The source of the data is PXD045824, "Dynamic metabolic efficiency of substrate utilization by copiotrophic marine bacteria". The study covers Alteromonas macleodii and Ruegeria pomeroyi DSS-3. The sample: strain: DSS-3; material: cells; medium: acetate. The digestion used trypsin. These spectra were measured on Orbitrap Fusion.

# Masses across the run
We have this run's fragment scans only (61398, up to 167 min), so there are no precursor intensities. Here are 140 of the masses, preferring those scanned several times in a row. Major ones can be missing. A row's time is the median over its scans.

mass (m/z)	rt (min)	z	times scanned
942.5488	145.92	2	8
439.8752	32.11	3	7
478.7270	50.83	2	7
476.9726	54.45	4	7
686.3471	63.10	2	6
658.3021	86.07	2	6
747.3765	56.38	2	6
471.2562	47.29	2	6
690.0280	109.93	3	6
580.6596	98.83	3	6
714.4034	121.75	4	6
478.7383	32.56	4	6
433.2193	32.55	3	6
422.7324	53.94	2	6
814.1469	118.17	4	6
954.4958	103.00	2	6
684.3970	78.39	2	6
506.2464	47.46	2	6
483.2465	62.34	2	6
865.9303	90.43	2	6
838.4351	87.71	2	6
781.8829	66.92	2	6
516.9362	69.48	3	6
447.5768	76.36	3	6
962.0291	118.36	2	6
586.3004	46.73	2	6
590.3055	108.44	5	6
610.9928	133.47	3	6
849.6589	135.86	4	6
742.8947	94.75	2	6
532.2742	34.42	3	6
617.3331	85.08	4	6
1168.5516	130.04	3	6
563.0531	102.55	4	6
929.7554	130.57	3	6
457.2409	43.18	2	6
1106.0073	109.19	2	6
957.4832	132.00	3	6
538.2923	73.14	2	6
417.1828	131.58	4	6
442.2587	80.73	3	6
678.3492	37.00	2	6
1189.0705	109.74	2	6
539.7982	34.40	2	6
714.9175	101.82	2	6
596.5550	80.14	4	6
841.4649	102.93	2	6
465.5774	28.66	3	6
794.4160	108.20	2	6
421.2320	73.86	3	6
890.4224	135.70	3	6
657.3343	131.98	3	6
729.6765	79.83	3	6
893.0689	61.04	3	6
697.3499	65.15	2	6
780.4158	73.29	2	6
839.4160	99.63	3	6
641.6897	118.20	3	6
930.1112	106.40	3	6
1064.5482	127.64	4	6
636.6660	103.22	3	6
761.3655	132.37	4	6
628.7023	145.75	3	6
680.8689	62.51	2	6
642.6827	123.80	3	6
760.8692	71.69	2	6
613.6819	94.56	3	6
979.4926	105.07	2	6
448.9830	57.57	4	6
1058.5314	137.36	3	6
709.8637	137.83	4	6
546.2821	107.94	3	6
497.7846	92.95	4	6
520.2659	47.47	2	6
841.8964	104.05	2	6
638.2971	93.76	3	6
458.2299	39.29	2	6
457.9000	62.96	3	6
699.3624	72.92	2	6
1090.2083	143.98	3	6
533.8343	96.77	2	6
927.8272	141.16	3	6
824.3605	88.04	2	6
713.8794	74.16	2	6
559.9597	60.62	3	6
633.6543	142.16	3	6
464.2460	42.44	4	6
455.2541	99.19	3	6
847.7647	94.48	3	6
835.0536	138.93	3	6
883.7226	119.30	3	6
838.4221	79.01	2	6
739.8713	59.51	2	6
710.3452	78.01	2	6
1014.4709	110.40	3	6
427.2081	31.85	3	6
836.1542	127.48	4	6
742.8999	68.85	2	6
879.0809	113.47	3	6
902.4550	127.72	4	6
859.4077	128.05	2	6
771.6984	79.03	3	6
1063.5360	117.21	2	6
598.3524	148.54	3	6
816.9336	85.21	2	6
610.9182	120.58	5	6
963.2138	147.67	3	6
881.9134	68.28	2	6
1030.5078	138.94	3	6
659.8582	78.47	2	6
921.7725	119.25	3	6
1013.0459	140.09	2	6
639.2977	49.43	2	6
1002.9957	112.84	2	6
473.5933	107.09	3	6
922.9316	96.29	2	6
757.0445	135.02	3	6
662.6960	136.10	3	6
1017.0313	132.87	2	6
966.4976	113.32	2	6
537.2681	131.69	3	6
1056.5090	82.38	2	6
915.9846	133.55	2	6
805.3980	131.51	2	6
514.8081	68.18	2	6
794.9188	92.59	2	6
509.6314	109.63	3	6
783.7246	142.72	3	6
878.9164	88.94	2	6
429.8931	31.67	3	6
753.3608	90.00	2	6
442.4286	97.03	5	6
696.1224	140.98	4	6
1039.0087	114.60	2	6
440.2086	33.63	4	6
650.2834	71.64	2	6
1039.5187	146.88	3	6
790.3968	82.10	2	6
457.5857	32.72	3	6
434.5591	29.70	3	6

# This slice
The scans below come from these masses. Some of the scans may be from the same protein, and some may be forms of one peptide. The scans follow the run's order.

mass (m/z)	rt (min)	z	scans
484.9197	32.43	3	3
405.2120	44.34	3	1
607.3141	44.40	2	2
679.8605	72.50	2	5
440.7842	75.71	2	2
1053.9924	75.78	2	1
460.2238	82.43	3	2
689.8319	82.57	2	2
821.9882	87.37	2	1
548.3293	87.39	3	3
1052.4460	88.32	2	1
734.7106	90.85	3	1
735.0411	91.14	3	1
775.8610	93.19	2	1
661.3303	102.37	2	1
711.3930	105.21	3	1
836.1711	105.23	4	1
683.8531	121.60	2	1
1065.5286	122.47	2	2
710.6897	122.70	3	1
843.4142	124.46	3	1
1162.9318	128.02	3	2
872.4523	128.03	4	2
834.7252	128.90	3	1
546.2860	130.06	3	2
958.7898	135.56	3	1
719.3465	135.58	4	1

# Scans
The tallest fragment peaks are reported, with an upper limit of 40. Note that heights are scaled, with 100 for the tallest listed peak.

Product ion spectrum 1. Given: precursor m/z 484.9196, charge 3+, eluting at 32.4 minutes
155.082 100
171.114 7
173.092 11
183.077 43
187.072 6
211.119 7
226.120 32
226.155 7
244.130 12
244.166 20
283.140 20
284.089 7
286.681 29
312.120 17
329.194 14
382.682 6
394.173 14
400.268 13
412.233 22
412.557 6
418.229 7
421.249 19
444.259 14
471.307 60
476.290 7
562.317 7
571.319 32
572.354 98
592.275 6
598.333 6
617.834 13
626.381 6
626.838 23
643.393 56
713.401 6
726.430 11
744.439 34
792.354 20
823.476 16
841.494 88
Shortlist:
#1 [Gln->pyro-Glu]-QAEGDKPTATARPK (0.99)
Protein: Chromosome partitioning protein parB (parB, Q5LWG0)
Assignments: 244.166 = y2; 400.268 = y3; 471.307 = y4; 572.354 = y5; 286.681 = y5^2+; 643.393 = y6; 744.439 = y7; 841.494 = y8; 421.249 = y8^2+; 571.319 = y11^2+; 183.077 = b2; 312.120 = b3; 226.155 = y2-H2O; 726.430 = y7-H2O; 823.476 = y8-H2O; 476.290 = y9-H2O^2+; 562.317 = y11-H2O^2+; 626.838 = y12-H2O^2+; 792.354 = b8-H2O; 155.082 = a2; 173.092 = internal-TA; 187.072 = internal-EG; 244.130 = internal-DK; 329.194 = internal-TAR; 598.333 = internal-PTATAR

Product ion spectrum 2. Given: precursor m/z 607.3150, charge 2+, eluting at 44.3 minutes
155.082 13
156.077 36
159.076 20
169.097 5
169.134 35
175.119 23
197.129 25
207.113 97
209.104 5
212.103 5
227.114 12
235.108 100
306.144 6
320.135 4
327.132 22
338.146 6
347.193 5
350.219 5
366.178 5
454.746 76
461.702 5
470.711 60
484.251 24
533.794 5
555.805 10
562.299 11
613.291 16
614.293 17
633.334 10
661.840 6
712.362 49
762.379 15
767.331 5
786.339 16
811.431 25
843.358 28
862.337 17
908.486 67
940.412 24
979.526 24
Shortlist:
#1 AYAPVVEHAEK (0.99)
Protein: DSBA-like thioredoxin family protein (SPO2070, Q5LRQ5)
Assignments: 347.193 = y3; 484.251 = y4; 613.291 = y5; 712.362 = y6; 811.431 = y7; 908.486 = y8; 454.746 = y8^2+; 979.526 = y9; 235.108 = b2; 306.144 = b3; 207.113 = a2; 169.097 = internal-AP; 169.134 = internal-PV-CO; 197.129 = internal-PV; 209.104 = internal-HA; 320.135 = internal-EHA-H2O; 338.146 = internal-EHA; 366.178 = internal-VEH; 562.299 = internal-PVVEH; 633.334 = internal-PVVEHA
Further peaks fit a co-eluting peptide: SALPGGDGASATAH, charge 2, m/z 606.29; its peaks: 156.077 = y1; 159.076 = b2; 227.114 = y2; 614.293 = y7; 786.339 = y9; 843.358 = y10; 940.412 = y11

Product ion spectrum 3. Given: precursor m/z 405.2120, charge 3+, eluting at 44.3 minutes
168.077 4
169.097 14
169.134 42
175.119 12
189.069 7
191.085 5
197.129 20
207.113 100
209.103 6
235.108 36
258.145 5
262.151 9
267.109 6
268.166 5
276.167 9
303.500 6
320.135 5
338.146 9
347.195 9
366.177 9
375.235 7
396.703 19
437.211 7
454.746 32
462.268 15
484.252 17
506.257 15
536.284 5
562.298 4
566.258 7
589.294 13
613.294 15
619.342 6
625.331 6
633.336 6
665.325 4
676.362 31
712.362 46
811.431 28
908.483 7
The same neutral mass as scan 2, in a different charge state and at about the same time. The peaks in common include that scan's b2, y3, y4, y5, y6, y7, y8 and y8^2+.
Shortlist:
#1 AYAPVVEHAEK (0.99)
Protein: DSBA-like thioredoxin family protein (SPO2070, Q5LRQ5)
Assignments: 347.195 = y3; 484.252 = y4; 613.294 = y5; 712.362 = y6; 811.431 = y7; 908.483 = y8; 454.746 = y8^2+; 303.500 = y8^3+; 235.108 = b2; 258.145 = y2-H2O; 207.113 = a2; 169.097 = internal-AP; 169.134 = internal-PV-CO; 197.129 = internal-PV; 209.103 = internal-HA; 267.109 = internal-EH; 268.166 = internal-APV; 320.135 = internal-EHA-H2O; 338.146 = internal-EHA; 366.177 = internal-VEH; 562.298 = internal-PVVEH; 633.336 = internal-PVVEHA

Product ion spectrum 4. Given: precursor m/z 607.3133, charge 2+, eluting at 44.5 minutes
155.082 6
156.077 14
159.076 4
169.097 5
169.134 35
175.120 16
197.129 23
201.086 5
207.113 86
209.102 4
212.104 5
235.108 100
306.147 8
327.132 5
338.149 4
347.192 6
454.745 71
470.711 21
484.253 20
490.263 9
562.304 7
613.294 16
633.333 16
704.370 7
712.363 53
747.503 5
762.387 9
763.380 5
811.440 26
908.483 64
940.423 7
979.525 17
Same neutral mass as scan 3, in a different charge state and at about the same time. Recurring here: scan 3's b2, y3, y4, y5, y6, y7, y8 and y8^2+.
Shortlist:
#1 AYAPVVEHAEK (0.99)
Protein: DSBA-like thioredoxin family protein (SPO2070, Q5LRQ5)
Assignments: 347.192 = y3; 484.253 = y4; 613.294 = y5; 712.363 = y6; 811.440 = y7; 908.483 = y8; 454.745 = y8^2+; 979.525 = y9; 490.263 = y9^2+; 235.108 = b2; 306.147 = b3; 207.113 = a2; 169.097 = internal-AP; 169.134 = internal-PV-CO; 197.129 = internal-PV; 201.086 = internal-AE; 209.102 = internal-HA; 338.149 = internal-EHA; 633.333 = internal-PVVEHA

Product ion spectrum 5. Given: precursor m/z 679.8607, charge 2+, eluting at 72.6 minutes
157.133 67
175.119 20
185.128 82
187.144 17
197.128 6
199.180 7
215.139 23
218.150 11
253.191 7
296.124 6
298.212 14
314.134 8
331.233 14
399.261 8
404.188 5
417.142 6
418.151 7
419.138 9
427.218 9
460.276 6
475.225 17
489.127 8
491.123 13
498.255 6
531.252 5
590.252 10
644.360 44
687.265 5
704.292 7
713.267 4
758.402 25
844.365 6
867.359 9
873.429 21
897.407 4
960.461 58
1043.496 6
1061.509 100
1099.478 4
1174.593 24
Shortlist:
#1 ALITSDNPSELAK (0.99)
Protein: Chromosome partitioning protein parB (parB, Q5LWG0)
Assignments: 218.150 = y2; 331.233 = y3; 460.276 = y4; 644.360 = y6; 758.402 = y7; 873.429 = y8; 960.461 = y9; 1061.509 = y10; 1174.593 = y11; 185.128 = b2; 298.212 = b3; 399.261 = b4; 1043.496 = y10-H2O; 157.133 = a2; 187.144 = internal-IT-CO; 197.128 = internal-IT-H2O; 215.139 = internal-IT; 296.124 = internal-PSE-H2O; 314.134 = internal-PSE; 427.218 = internal-PSEL; 498.255 = internal-PSELA

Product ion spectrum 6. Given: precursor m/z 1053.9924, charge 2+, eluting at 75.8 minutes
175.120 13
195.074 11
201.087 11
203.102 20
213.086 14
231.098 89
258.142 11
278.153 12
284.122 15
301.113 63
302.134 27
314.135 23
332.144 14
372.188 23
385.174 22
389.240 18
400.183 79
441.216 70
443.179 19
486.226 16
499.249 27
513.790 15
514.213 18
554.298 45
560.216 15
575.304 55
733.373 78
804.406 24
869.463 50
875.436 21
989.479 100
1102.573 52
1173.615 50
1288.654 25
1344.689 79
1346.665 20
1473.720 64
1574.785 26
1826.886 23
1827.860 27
Shortlist:
#1 TETEATEGNAINAASAADLEK as its M+1 isotope (0.99)
Protein: TRAP dicarboxylate transporter, DctP subunit (SPO0738, Q5LVG4)
Assignments: 389.240 = y3; 575.304 = y5; 733.373 = y7; 804.406 = y8; 875.436 = y9; 989.479 = y10; 1102.573 = y11; 1173.615 = y12; 1344.689 = y14; 1473.720 = y15; 1574.785 = y16; 231.098 = b2; 332.144 = b3; 258.142 = y2-H2O; 213.086 = b2-H2O; 314.135 = b3-H2O; 443.179 = b4-H2O; 514.213 = b5-H2O; 203.102 = a2; 201.087 = internal-EA; 284.122 = internal-TEA-H2O; 301.113 = internal-EGN; 302.134 = internal-TEA

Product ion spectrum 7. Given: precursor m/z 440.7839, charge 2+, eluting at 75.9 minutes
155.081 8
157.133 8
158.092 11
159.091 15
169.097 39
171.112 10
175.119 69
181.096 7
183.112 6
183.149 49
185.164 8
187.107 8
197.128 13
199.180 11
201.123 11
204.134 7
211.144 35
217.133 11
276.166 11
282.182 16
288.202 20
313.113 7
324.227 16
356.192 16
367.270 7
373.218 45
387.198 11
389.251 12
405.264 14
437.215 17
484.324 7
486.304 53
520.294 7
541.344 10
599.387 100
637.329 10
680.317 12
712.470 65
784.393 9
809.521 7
Shortlist:
#1 APLLLPTR (0.99)
Protein: ATPase (SPO0518, Q5LW25)
Assignments: 175.119 = y1; 276.166 = y2; 373.218 = y3; 486.304 = y4; 599.387 = y5; 712.470 = y6; 809.521 = y7; 405.264 = y7^2+; 169.097 = b2; 282.182 = b3; 158.092 = y1-NH3; 356.192 = y3-NH3; 183.149 = internal-PL-CO; 211.144 = internal-PL; 324.227 = internal-PLL

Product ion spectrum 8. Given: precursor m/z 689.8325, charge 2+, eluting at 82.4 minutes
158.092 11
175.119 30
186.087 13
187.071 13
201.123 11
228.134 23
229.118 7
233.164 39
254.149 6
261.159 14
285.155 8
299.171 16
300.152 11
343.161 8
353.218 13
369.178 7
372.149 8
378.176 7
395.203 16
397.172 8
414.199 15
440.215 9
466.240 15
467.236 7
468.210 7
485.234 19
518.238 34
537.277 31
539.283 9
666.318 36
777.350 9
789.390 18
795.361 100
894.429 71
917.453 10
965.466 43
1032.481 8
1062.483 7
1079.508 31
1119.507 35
Shortlist:
#1 ADLNAVEEAAGYR (0.99)
Protein: Chromosome partitioning protein parB (parB, Q5LWG0)
Assignments: 175.119 = y1; 395.203 = y3; 466.240 = y4; 537.277 = y5; 666.318 = y6; 795.361 = y7; 894.429 = y8; 965.466 = y9; 1079.508 = y10; 187.071 = b2; 300.152 = b3; 414.199 = b4; 485.234 = b5; 158.092 = y1-NH3; 378.176 = y3-NH3; 777.350 = y7-H2O; 1062.483 = y10-NH3; 397.172 = b4-NH3; 468.210 = b5-NH3; 186.087 = internal-NA; 201.123 = internal-DL-CO; 228.134 = internal-LN; 229.118 = internal-DL; 285.155 = internal-NAV; 299.171 = internal-LNA; 343.161 = internal-DLN
Further peaks fit a co-eluting peptide: FLSDQTGLPMDR, charge 2, m/z 690.33; its peaks: 261.159 = b2; 518.238 = y4; 789.390 = y7; 917.453 = y8; 1032.481 = y9; 1119.507 = y10

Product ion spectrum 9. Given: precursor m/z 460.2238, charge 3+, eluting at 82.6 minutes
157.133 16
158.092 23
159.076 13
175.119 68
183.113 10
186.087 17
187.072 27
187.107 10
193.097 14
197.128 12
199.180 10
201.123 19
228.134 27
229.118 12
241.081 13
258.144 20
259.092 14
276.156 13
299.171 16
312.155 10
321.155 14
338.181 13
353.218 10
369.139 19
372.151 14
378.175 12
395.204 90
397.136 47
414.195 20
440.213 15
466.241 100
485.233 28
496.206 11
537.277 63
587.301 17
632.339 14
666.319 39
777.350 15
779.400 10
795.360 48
Same neutral mass as scan 8, at another charge and at about the same time. Shared peaks include that scan's b4, b5, y1, y3, y4, y5, y6 and y7.
Shortlist:
#1 ADLNAVEEAAGYR (0.99)
Protein: Chromosome partitioning protein parB (parB, Q5LWG0)
Assignments: 175.119 = y1; 338.181 = y2; 395.204 = y3; 466.241 = y4; 537.277 = y5; 666.319 = y6; 795.360 = y7; 187.072 = b2; 414.195 = b4; 485.233 = b5; 158.092 = y1-NH3; 321.155 = y2-NH3; 378.175 = y3-NH3; 777.350 = y7-H2O; 159.076 = a2; 186.087 = internal-NA; 201.123 = internal-DL-CO; 228.134 = internal-LN; 229.118 = internal-DL; 241.081 = internal-EE-H2O; 259.092 = internal-EE; 299.171 = internal-LNA

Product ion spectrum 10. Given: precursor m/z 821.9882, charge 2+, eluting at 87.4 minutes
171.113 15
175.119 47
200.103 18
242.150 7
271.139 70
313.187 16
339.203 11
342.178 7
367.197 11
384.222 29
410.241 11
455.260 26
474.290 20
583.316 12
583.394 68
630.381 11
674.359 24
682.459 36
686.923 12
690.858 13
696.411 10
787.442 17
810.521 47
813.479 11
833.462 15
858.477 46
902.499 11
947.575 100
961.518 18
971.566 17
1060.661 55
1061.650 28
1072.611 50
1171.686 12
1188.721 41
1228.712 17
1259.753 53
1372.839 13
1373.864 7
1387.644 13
Shortlist:
#1 AAQLAQLHQVPVLVR (0.99)
Protein: Chromosome partitioning protein parB (parB, Q5LWG0)
Assignments: 175.119 = y1; 583.394 = y5; 682.459 = y6; 810.521 = y7; 947.575 = y8; 474.290 = y8^2+; 1060.661 = y9; 1188.721 = y10; 1259.753 = y11; 630.381 = y11^2+; 1372.839 = y12; 686.923 = y12^2+; 271.139 = b3; 384.222 = b4; 455.260 = b5; 583.316 = b6; 833.462 = b8; 961.518 = b9; 1171.686 = y10-NH3; 367.197 = b4-NH3; 813.479 = precursor-NH3^2+; 200.103 = internal-AQ; 242.150 = internal-QL; 313.187 = internal-AQL
Further peaks fit a co-eluting peptide: VADQGVTIAIANSGGLR, charge 2, m/z 821.45; its peaks: 171.113 = b2; 674.359 = y7; 787.442 = y8; 858.477 = y9; 971.566 = y10; 1072.611 = y11

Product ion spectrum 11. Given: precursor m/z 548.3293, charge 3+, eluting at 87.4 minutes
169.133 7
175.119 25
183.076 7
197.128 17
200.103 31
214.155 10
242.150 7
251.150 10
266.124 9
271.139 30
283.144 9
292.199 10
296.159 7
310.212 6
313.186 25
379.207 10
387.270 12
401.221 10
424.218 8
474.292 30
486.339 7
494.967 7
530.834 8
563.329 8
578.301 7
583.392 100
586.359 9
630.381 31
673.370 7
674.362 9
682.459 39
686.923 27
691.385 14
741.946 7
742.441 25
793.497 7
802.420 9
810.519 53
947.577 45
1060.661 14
The same neutral mass as scan 10, at another charge and at about the same time. Shared peaks include scan 10's y5, y6, y7, y8, y8^2+, y9, y11^2+ and y12^2+.
Shortlist:
#1 AAQLAQLHQVPVLVR (0.98)
Protein: Chromosome partitioning protein parB (parB, Q5LWG0)
Assignments: 175.119 = y1; 387.270 = y3; 486.339 = y4; 583.392 = y5; 292.199 = y5^2+; 682.459 = y6; 810.519 = y7; 947.577 = y8; 474.292 = y8^2+; 1060.661 = y9; 530.834 = y9^2+; 630.381 = y11^2+; 686.923 = y12^2+; 271.139 = b3; 793.497 = y7-NH3; 742.441 = y13-NH3^2+; 169.133 = internal-VP-CO; 197.128 = internal-VP; 200.103 = internal-AQ; 214.155 = internal-QL-CO; 242.150 = internal-QL; 251.150 = internal-LH; 266.124 = internal-HQ; 310.212 = internal-PVL; 313.186 = internal-AQL; 379.207 = internal-QLH

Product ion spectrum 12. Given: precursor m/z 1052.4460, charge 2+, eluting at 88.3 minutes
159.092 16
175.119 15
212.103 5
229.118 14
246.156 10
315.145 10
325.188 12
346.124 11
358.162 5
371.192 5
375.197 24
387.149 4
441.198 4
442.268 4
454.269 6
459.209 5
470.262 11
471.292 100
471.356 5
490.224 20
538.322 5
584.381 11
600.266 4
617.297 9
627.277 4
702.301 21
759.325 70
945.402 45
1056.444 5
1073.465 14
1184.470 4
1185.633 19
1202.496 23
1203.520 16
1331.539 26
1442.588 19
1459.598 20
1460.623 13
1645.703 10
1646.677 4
Shortlist:
#1 LDETWQEEQWGPDDEAR (0.99)
Protein: ATPase (SPO0518, Q5LW25)
Assignments: 175.119 = y1; 246.156 = y2; 375.197 = y3; 490.224 = y4; 702.301 = y6; 759.325 = y7; 945.402 = y8; 1073.465 = y9; 1202.496 = y10; 1331.539 = y11; 1459.598 = y12; 1645.703 = y13; 229.118 = b2; 358.162 = b3; 459.209 = b4; 1056.444 = y9-NH3; 1442.588 = y12-NH3; 441.198 = b4-H2O; 627.277 = b5-H2O; 315.145 = internal-WQ; 346.124 = internal-DET; 387.149 = internal-QEE; 159.092 = W immonium

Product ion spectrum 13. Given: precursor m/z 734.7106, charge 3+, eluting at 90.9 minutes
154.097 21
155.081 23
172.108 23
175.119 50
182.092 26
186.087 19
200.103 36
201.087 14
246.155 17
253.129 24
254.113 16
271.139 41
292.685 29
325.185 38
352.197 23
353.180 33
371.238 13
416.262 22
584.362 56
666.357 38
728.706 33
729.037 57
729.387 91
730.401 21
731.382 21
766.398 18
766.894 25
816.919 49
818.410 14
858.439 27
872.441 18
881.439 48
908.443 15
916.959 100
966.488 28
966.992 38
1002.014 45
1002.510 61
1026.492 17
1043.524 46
Shortlist:
#1 QAAVAETAEGYAVELDGRPVR (0.99)
Protein: ATPase (SPO0518, Q5LW25)
Assignments: 175.119 = y1; 371.238 = y3; 584.362 = y5; 292.685 = y5^2+; 666.357 = y12^2+; 766.398 = y14^2+; 816.919 = y15^2+; 881.439 = y16^2+; 916.959 = y17^2+; 966.488 = y18^2+; 1002.014 = y19^2+; 200.103 = b2; 271.139 = b3; 872.441 = y16-H2O^2+; 908.443 = y17-NH3^2+; 182.092 = b2-H2O; 253.129 = b3-H2O; 254.113 = b3-NH3; 352.197 = b4-H2O; 353.180 = b4-NH3; 172.108 = a2; 728.706 = precursor-H2O^3+; 729.037 = precursor-NH3^3+; 201.087 = internal-AE; 766.894 = y14^2+ M+1; 966.992 = y18^2+ M+1; 1002.510 = y19^2+ M+1

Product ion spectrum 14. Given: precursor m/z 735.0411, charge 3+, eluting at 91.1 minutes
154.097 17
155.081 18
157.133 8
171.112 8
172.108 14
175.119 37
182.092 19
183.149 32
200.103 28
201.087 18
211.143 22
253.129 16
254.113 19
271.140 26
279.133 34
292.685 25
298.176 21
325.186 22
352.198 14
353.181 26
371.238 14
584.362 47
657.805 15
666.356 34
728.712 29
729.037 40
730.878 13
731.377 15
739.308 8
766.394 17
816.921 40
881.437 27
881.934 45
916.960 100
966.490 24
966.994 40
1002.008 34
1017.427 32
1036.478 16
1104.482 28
Shortlist:
#1 QAAVAETAEGYAVELDGRPVR as its M+1 isotope (0.99)
Protein: ATPase (SPO0518, Q5LW25)
Assignments: 175.119 = y1; 371.238 = y3; 584.362 = y5; 292.685 = y5^2+; 666.356 = y12^2+; 730.878 = y13^2+; 766.394 = y14^2+; 816.921 = y15^2+; 881.437 = y16^2+; 916.960 = y17^2+; 966.490 = y18^2+; 1002.008 = y19^2+; 200.103 = b2; 271.140 = b3; 182.092 = b2-H2O; 253.129 = b3-H2O; 254.113 = b3-NH3; 352.198 = b4-H2O; 353.181 = b4-NH3; 172.108 = a2; 728.712 = precursor-H2O^3+; 729.037 = precursor-NH3^3+; 171.112 = internal-AV; 201.087 = internal-AE; 731.377 = y13^2+ M+1; 881.934 = y16^2+ M+1; 966.994 = y18^2+ M+1

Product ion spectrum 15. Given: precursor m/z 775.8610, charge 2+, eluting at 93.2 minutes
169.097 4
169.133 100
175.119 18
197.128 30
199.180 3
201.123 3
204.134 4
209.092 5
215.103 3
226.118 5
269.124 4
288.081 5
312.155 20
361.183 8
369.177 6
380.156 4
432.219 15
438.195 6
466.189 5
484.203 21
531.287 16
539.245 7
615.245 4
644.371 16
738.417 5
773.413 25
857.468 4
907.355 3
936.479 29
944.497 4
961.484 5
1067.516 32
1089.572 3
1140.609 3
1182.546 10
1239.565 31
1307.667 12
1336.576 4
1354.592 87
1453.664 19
Shortlist:
#1 PVDGDMYEIVAGER (0.99)
Protein: Chromosome partitioning protein parB (parB, Q5LWG0)
Assignments: 175.119 = y1; 361.183 = y3; 432.219 = y4; 531.287 = y5; 644.371 = y6; 773.413 = y7; 936.479 = y8; 1067.516 = y9; 1182.546 = y10; 1239.565 = y11; 1354.592 = y12; 1453.664 = y13; 197.128 = b2; 312.155 = b3; 369.177 = b4; 484.203 = b5; 615.245 = b6; 907.355 = b8; 1336.576 = y12-H2O; 466.189 = b5-H2O; 169.133 = a2; 215.103 = internal-VD; 288.081 = internal-DGD

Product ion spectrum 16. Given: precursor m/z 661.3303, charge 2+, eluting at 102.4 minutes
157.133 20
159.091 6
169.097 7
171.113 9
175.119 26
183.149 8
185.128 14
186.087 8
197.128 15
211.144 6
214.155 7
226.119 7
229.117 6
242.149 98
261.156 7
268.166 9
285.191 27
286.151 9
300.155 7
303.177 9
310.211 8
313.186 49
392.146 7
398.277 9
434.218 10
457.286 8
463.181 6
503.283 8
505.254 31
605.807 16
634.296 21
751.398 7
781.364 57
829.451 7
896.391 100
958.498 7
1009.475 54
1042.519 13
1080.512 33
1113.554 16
Shortlist:
#1 AGLAIDFEAMQR (0.99)
Protein: DSBA-like thioredoxin family protein (SPO2070, Q5LRQ5)
Assignments: 175.119 = y1; 303.177 = y2; 434.218 = y3; 505.254 = y4; 634.296 = y5; 781.364 = y6; 896.391 = y7; 1009.475 = y8; 1080.512 = y9; 242.149 = b3; 313.186 = b4; 286.151 = y2-NH3; 214.155 = a3; 285.191 = a4; 157.133 = internal-LA-CO; 171.113 = internal-GL; 185.128 = internal-LA; 229.117 = internal-ID; 300.155 = internal-AID; 392.146 = internal-DFE; 463.181 = internal-DFEA

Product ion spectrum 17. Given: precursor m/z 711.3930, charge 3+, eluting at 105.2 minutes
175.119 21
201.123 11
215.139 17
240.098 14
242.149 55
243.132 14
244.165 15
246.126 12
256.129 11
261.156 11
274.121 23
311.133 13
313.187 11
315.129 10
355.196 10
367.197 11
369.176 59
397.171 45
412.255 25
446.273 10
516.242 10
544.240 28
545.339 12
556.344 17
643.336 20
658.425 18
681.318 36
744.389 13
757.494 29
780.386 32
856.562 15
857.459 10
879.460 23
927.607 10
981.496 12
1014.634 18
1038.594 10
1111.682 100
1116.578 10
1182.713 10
Shortlist:
#1 IPGGVGGDVGTALGATGIQVPAPK (0.60)
#2 other (0.40)
Protein: TRAP dicarboxylate transporter, DctP subunit (SPO0738, Q5LVG4), if the peptide is right
Assignments: 244.165 = y2; 412.255 = y4; 1038.594 = y11; 981.496 = b12

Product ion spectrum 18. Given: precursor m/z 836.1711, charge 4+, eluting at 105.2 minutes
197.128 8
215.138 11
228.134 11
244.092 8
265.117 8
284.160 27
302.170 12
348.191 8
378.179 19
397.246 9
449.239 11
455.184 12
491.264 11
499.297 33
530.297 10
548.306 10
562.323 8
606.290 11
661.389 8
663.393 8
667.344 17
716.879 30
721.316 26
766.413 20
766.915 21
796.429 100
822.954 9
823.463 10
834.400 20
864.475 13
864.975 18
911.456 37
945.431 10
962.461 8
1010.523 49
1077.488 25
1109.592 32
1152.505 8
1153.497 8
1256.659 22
Shortlist:
#1 VAINHKPGTETGQVVLTYENLDQLDDLC[Carbamidomethyl]AK (0.90)
Protein: Chromosome partitioning protein parB (parB, Q5LWG0)
Assignments: 378.179 = y3; 491.264 = y4; 606.290 = y5; 721.316 = y6; 834.400 = y7; 962.461 = y8; 1077.488 = y9; 663.393 = b6; 667.344 = b13^2+; 716.879 = b14^2+; 766.413 = b15^2+; 822.954 = b16^2+; 945.431 = y8-NH3; 864.475 = b17-H2O^2+; 1010.523 = b19-H2O^2+; 197.128 = internal-LT-H2O; 215.138 = internal-LT; 228.134 = internal-IN; 244.092 = internal-EN; 265.117 = internal-TY; 766.915 = b15^2+ M+1; 823.463 = b16^2+ M+1; 864.975 = b17-H2O^2+ M+1

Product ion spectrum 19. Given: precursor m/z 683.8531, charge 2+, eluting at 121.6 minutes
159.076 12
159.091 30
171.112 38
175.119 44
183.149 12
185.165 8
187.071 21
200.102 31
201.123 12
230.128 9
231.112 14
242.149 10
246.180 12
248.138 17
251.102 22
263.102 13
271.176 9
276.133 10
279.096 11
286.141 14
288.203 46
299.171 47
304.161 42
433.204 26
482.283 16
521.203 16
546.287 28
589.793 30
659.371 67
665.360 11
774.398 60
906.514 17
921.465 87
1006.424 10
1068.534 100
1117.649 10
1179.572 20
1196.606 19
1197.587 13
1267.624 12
Shortlist:
#1 VAQFFDLLEER (0.99)
Protein: Glutathione S-transferase, putative (SPO0563, Q5LVY2)
Assignments: 175.119 = y1; 304.161 = y2; 433.204 = y3; 546.287 = y4; 659.371 = y5; 774.398 = y6; 921.465 = y7; 1068.534 = y8; 1267.624 = y10; 171.112 = b2; 299.171 = b3; 1179.572 = y9-NH3; 589.793 = y9-H2O^2+; 271.176 = a3; 200.102 = internal-AQ; 248.138 = internal-QF-CO; 263.102 = internal-FD; 276.133 = internal-QF

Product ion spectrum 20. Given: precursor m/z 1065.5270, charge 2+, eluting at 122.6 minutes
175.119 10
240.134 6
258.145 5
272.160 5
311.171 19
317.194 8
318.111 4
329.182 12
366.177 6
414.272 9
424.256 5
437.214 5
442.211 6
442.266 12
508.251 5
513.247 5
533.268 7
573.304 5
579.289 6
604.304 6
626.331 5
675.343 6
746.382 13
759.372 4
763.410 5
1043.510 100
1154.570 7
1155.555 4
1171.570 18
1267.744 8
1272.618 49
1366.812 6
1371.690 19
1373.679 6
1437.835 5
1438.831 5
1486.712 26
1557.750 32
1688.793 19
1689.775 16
Shortlist:
#1 GLSALMADVTQPAEAAASEAAR (0.99)
Protein: Chromosome partitioning protein parB (parB, Q5LWG0)
Assignments: 175.119 = y1; 317.194 = y3; 533.268 = y5; 604.304 = y6; 675.343 = y7; 746.382 = y8; 1043.510 = y11; 1171.570 = y12; 1272.618 = y13; 1371.690 = y14; 1486.712 = y15; 1557.750 = y16; 1688.793 = y17; 258.145 = b3; 329.182 = b4; 442.266 = b5; 573.304 = b6; 759.372 = b8; 240.134 = b3-H2O; 311.171 = b4-H2O; 424.256 = b5-H2O; 626.331 = b7-H2O; 414.272 = a5; 272.160 = internal-LSA; 318.111 = internal-MAD

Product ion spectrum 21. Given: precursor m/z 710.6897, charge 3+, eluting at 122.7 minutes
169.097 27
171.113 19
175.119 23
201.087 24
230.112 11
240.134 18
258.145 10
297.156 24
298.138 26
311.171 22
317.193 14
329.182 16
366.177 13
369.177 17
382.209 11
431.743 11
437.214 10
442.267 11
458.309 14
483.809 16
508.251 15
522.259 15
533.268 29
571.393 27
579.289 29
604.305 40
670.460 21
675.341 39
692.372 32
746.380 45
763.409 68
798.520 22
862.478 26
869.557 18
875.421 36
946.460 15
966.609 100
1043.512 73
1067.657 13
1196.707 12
Same neutral mass as scan 20, in a different charge state and at about the same time. The peaks in common include scan 20's b5, y1, y3, y5, y6, y7, y8 and y11.
Shortlist:
#1 GLSALMADVTQPAEAAASEAAR (0.99)
Protein: Chromosome partitioning protein parB (parB, Q5LWG0)
Assignments: 175.119 = y1; 317.193 = y3; 533.268 = y5; 604.305 = y6; 675.341 = y7; 746.380 = y8; 875.421 = y9; 946.460 = y10; 1043.512 = y11; 522.259 = y11^2+; 171.113 = b2; 258.145 = b3; 329.182 = b4; 442.267 = b5; 240.134 = b3-H2O; 311.171 = b4-H2O; 169.097 = internal-PA; 201.087 = internal-AE; 230.112 = internal-TQ; 297.156 = internal-QPA; 298.138 = internal-PAE; 369.177 = internal-PAEA
Further peaks fit a co-eluting peptide: EVHAAALAVAETPAQVIAVLR, charge 3, m/z 710.41; its peaks: 366.177 = b3; 437.214 = b4; 458.309 = y4; 508.251 = b5; 571.393 = y5; 579.289 = b6; 670.460 = y6; 692.372 = b7; 763.409 = b8; 798.520 = y7; 862.478 = b9; 869.557 = y8; 966.609 = y9; 1067.657 = y10; 1196.707 = y11

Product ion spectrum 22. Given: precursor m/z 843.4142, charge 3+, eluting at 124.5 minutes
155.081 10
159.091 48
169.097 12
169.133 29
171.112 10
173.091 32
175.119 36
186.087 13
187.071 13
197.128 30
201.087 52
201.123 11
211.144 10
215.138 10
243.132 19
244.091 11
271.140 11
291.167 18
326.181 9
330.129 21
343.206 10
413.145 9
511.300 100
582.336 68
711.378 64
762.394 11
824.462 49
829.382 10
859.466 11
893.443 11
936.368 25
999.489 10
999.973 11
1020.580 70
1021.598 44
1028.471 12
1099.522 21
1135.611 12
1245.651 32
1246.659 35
Shortlist:
#1 ANSDWFTGTVWQDPVIEAPAPAR (0.90)
Protein: Cupin type-2 domain-containing protein (SPO3518, Q5LMP5)
Assignments: 175.119 = y1; 343.206 = y3; 511.300 = y5; 582.336 = y6; 711.378 = y7; 824.462 = y8; 1020.580 = y10; 1135.611 = y11; 186.087 = b2; 326.181 = y3-NH3; 1245.651 = y12-H2O; 169.097 = internal-AP; 169.133 = internal-PV-CO; 173.091 = internal-EA-CO; 197.128 = internal-PV; 201.087 = internal-EA; 201.123 = internal-TV; 215.138 = internal-IE-CO; 243.132 = internal-IE; 244.091 = internal-QD; 159.091 = W immonium; 1246.659 = y12-H2O M+1

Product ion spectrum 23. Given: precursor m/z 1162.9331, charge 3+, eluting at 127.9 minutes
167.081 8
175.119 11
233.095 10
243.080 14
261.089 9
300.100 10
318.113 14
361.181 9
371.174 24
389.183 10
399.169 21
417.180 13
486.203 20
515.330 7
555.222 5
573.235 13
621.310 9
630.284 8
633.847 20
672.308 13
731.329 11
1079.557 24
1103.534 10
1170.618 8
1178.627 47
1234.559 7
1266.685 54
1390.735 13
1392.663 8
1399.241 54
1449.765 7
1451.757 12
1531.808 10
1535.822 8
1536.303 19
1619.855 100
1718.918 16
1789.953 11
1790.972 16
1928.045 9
Shortlist:
#1 EMGVSSVPTFIVANQHAVPGAQPPELWEQVIR (0.90)
Protein: DSBA-like thioredoxin family protein (SPO2070, Q5LRQ5)
Assignments: 175.119 = y1; 515.330 = y4; 1266.685 = y10; 633.847 = y10^2+; 1619.855 = y14; 1718.918 = y15; 1789.953 = y16; 1399.241 = y25^2+; 1535.822 = y28^2+; 261.089 = b2; 318.113 = b3; 417.180 = b4; 1390.735 = y25-NH3^2+; 243.080 = b2-H2O; 300.100 = b3-H2O; 399.169 = b4-H2O; 486.203 = b5-H2O; 573.235 = b6-H2O; 672.308 = b7-H2O; 233.095 = a2; 389.183 = a4

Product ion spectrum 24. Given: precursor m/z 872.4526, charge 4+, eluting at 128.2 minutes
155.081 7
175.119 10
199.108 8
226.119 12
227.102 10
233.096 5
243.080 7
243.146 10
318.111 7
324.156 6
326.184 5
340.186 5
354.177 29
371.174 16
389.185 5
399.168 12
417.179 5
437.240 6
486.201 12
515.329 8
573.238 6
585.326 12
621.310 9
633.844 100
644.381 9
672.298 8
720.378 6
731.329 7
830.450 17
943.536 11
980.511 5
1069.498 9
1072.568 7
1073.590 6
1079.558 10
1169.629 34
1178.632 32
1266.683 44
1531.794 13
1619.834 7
Same neutral mass as scan 23, at another charge and at about the same time. Shared peaks include that scan's b3, b4, y1, y4, y10 and y10^2+.
Shortlist:
#1 EMGVSSVPTFIVANQHAVPGAQPPELWEQVIR (0.90)
Protein: DSBA-like thioredoxin family protein (SPO2070, Q5LRQ5)
Assignments: 175.119 = y1; 515.329 = y4; 830.450 = y6; 943.536 = y7; 1072.568 = y8; 1169.629 = y9; 1266.683 = y10; 633.844 = y10^2+; 318.111 = b3; 417.179 = b4; 243.080 = b2-H2O; 399.168 = b4-H2O; 486.201 = b5-H2O; 573.238 = b6-H2O; 672.298 = b7-H2O; 233.096 = a2; 389.185 = a4; 155.081 = internal-PG; 199.108 = internal-PT; 226.119 = internal-QP; 227.102 = internal-PE; 324.156 = internal-PPE; 340.186 = internal-PEL; 354.177 = internal-PGAQ; 437.240 = internal-PPEL

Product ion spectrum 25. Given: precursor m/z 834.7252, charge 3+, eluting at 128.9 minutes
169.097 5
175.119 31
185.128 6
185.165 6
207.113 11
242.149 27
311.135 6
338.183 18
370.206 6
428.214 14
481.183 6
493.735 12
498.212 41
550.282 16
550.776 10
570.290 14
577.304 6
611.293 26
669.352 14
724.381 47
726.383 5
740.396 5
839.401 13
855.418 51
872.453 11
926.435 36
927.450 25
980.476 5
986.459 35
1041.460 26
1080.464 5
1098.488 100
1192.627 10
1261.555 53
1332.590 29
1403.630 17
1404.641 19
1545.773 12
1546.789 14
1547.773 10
Shortlist:
#1 IQQAEVADMLAAYGDSDLLC[Carbamidomethyl]YR (0.99)
Protein: ATPase (SPO0518, Q5LW25)
Assignments: 175.119 = y1; 338.183 = y2; 498.212 = y3; 611.293 = y4; 724.381 = y5; 839.401 = y6; 926.435 = y7; 1041.460 = y8; 1098.488 = y9; 1261.555 = y10; 1332.590 = y11; 1403.630 = y12; 242.149 = b2; 370.206 = b3; 570.290 = b5; 669.352 = b6; 740.396 = b7; 855.418 = b8; 986.459 = b9; 481.183 = y3-NH3; 1080.464 = y9-H2O; 185.128 = internal-LA; 428.214 = internal-QAEV; 1404.641 = y12 M+1

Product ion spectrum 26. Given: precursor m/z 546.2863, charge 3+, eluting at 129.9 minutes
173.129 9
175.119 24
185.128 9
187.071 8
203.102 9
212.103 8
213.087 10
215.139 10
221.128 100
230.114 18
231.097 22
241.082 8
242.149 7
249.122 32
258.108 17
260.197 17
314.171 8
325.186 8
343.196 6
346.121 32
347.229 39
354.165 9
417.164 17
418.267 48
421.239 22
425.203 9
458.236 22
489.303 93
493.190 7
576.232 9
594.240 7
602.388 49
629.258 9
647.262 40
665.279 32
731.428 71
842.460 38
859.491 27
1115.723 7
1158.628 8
Shortlist:
#1 TFTEDALQELAASIK (0.99)
Protein: Chromosome partitioning protein parB (parB, Q5LWG0)
Assignments: 260.197 = y2; 347.229 = y3; 418.267 = y4; 489.303 = y5; 602.388 = y6; 731.428 = y7; 859.491 = y8; 1158.628 = y11; 249.122 = b2; 594.240 = b5; 665.279 = b6; 842.460 = y8-NH3; 421.239 = y8-H2O^2+; 576.232 = b5-H2O; 647.262 = b6-H2O; 221.128 = a2; 185.128 = internal-AL; 187.071 = internal-DA; 203.102 = internal-TE-CO; 212.103 = internal-AAS-H2O; 213.087 = internal-TE-H2O; 230.114 = internal-AAS; 231.097 = internal-TE; 242.149 = internal-LQ; 258.108 = internal-QE; 314.171 = internal-ELA; 343.196 = internal-LAAS; 346.121 = internal-TED; 417.164 = internal-TEDA; 493.190 = internal-FTED

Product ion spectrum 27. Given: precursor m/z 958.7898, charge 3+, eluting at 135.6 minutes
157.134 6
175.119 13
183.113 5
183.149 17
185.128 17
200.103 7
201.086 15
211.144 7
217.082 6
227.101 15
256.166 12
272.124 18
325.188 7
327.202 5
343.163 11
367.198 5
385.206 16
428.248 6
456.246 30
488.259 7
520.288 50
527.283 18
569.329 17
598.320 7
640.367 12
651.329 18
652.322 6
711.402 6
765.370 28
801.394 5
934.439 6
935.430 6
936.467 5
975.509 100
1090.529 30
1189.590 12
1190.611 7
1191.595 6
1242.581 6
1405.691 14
Shortlist:
#1 ALAEAIAAEWDAQESEVDPINMPFTR (0.99)
Protein: ATPase (SPO0518, Q5LW25)
Assignments: 175.119 = y1; 520.288 = y4; 651.329 = y5; 765.370 = y6; 975.509 = y8; 488.259 = y8^2+; 1090.529 = y9; 1189.590 = y10; 1405.691 = y12; 185.128 = b2; 256.166 = b3; 385.206 = b4; 456.246 = b5; 569.329 = b6; 640.367 = b7; 711.402 = b8; 367.198 = b4-H2O; 157.134 = a2; 428.248 = a5; 183.149 = internal-PI-CO; 200.103 = internal-AQ; 201.086 = internal-AE; 211.144 = internal-PI; 217.082 = internal-ES; 272.124 = internal-AEA; 325.188 = internal-PIN; 327.202 = internal-AIAA

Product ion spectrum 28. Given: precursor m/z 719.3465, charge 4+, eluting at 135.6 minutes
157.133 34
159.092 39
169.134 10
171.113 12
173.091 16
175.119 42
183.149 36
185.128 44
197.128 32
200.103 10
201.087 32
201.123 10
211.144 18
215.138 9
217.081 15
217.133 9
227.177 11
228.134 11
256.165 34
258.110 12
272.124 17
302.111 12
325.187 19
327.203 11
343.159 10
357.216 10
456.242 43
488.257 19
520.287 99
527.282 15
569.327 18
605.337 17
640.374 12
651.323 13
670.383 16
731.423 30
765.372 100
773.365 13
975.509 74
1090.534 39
The same neutral mass as scan 27, in a different charge state and at about the same time. Recurring here: that scan's b6, y1, y4, y5, y6, y8, y8^2+ and y9.
Shortlist:
#1 ALAEAIAAEWDAQESEVDPINMPFTR (0.90)
Protein: ATPase (SPO0518, Q5LW25)
Assignments: 175.119 = y1; 520.287 = y4; 651.323 = y5; 765.372 = y6; 975.509 = y8; 488.257 = y8^2+; 1090.534 = y9; 185.128 = b2; 256.165 = b3; 456.242 = b5; 569.327 = b6; 157.133 = a2; 173.091 = internal-AE-CO; 183.149 = internal-PI-CO; 200.103 = internal-AQ; 201.087 = internal-AE; 211.144 = internal-PI; 217.081 = internal-ES; 228.134 = internal-IN; 258.110 = internal-QE; 272.124 = internal-AEA; 302.111 = internal-WD; 325.187 = internal-PIN; 327.203 = internal-AIAA; 159.092 = W immonium

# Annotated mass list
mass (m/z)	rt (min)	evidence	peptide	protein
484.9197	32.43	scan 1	[Gln->pyro-Glu]-QAEGDKPTATARPK	parB
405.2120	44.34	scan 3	AYAPVVEHAEK	DSBA-like thioredoxin family protein (Q5LRQ5)
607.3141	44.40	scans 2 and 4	AYAPVVEHAEK	DSBA-like thioredoxin family protein (Q5LRQ5)
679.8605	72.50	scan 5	ALITSDNPSELAK	parB
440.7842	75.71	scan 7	APLLLPTR	ATPase (Q5LW25)
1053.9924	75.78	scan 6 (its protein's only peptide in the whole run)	TETEATEGNAINAASAADLEK as its M+1 isotope	TRAP dicarboxylate transporter, DctP subunit (Q5LVG4) (rests on one peptide)
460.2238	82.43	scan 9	ADLNAVEEAAGYR	parB
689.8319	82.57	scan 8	ADLNAVEEAAGYR	parB
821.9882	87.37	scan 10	AAQLAQLHQVPVLVR	parB
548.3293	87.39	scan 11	AAQLAQLHQVPVLVR	parB
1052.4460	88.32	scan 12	LDETWQEEQWGPDDEAR	ATPase (Q5LW25)
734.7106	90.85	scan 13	QAAVAETAEGYAVELDGRPVR	ATPase (Q5LW25)
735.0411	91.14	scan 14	QAAVAETAEGYAVELDGRPVR as its M+1 isotope	ATPase (Q5LW25)
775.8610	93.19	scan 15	PVDGDMYEIVAGER	parB
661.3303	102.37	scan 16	AGLAIDFEAMQR	DSBA-like thioredoxin family protein (Q5LRQ5)
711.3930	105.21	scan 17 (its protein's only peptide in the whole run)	IPGGVGGDVGTALGATGIQVPAPK (uncertain)	TRAP dicarboxylate transporter, DctP subunit (Q5LVG4), if the peptide is right (rests on one peptide)
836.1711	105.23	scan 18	VAINHKPGTETGQVVLTYENLDQLDDLC[Carbamidomethyl]AK	parB
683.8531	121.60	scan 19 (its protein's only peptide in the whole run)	VAQFFDLLEER	Glutathione S-transferase, putative (Q5LVY2) (rests on one peptide)
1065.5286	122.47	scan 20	GLSALMADVTQPAEAAASEAAR	parB
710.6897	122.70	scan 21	GLSALMADVTQPAEAAASEAAR	parB
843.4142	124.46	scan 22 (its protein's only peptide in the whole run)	ANSDWFTGTVWQDPVIEAPAPAR	Cupin type-2 domain-containing protein (Q5LMP5) (rests on one peptide)
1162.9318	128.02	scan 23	EMGVSSVPTFIVANQHAVPGAQPPELWEQVIR	DSBA-like thioredoxin family protein (Q5LRQ5)
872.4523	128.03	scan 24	EMGVSSVPTFIVANQHAVPGAQPPELWEQVIR	DSBA-like thioredoxin family protein (Q5LRQ5)
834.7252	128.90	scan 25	IQQAEVADMLAAYGDSDLLC[Carbamidomethyl]YR	ATPase (Q5LW25)
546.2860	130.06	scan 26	TFTEDALQELAASIK	parB
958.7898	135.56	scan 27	ALAEAIAAEWDAQESEVDPINMPFTR	ATPase (Q5LW25)
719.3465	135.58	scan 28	ALAEAIAAEWDAQESEVDPINMPFTR	ATPase (Q5LW25)

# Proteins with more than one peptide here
- Scans 1, 5, 8, 9, 10, 11, 15, 18, 20, 21 and 26: 8 peptides of Chromosome partitioning protein parB (parB, Q5LWG0). These scans cover residues 12-33, 54-68, 80-93, 97-111, 130-142, 195-207, 226-239 and 264-293 of its 296 residues.
- Scans 2, 3, 4, 16, 23 and 24: 3 peptides of DSBA-like thioredoxin family protein (SPO2070, Q5LRQ5). These scans cover residues 74-96 and 176-207 of its 218 residues.
- Scans 7, 12, 13, 14, 25, 27 and 28: 5 peptides of ATPase (SPO0518, Q5LW25). These scans cover residues 15-35, 40-73, 84-105 and 201-217 of its 238 residues.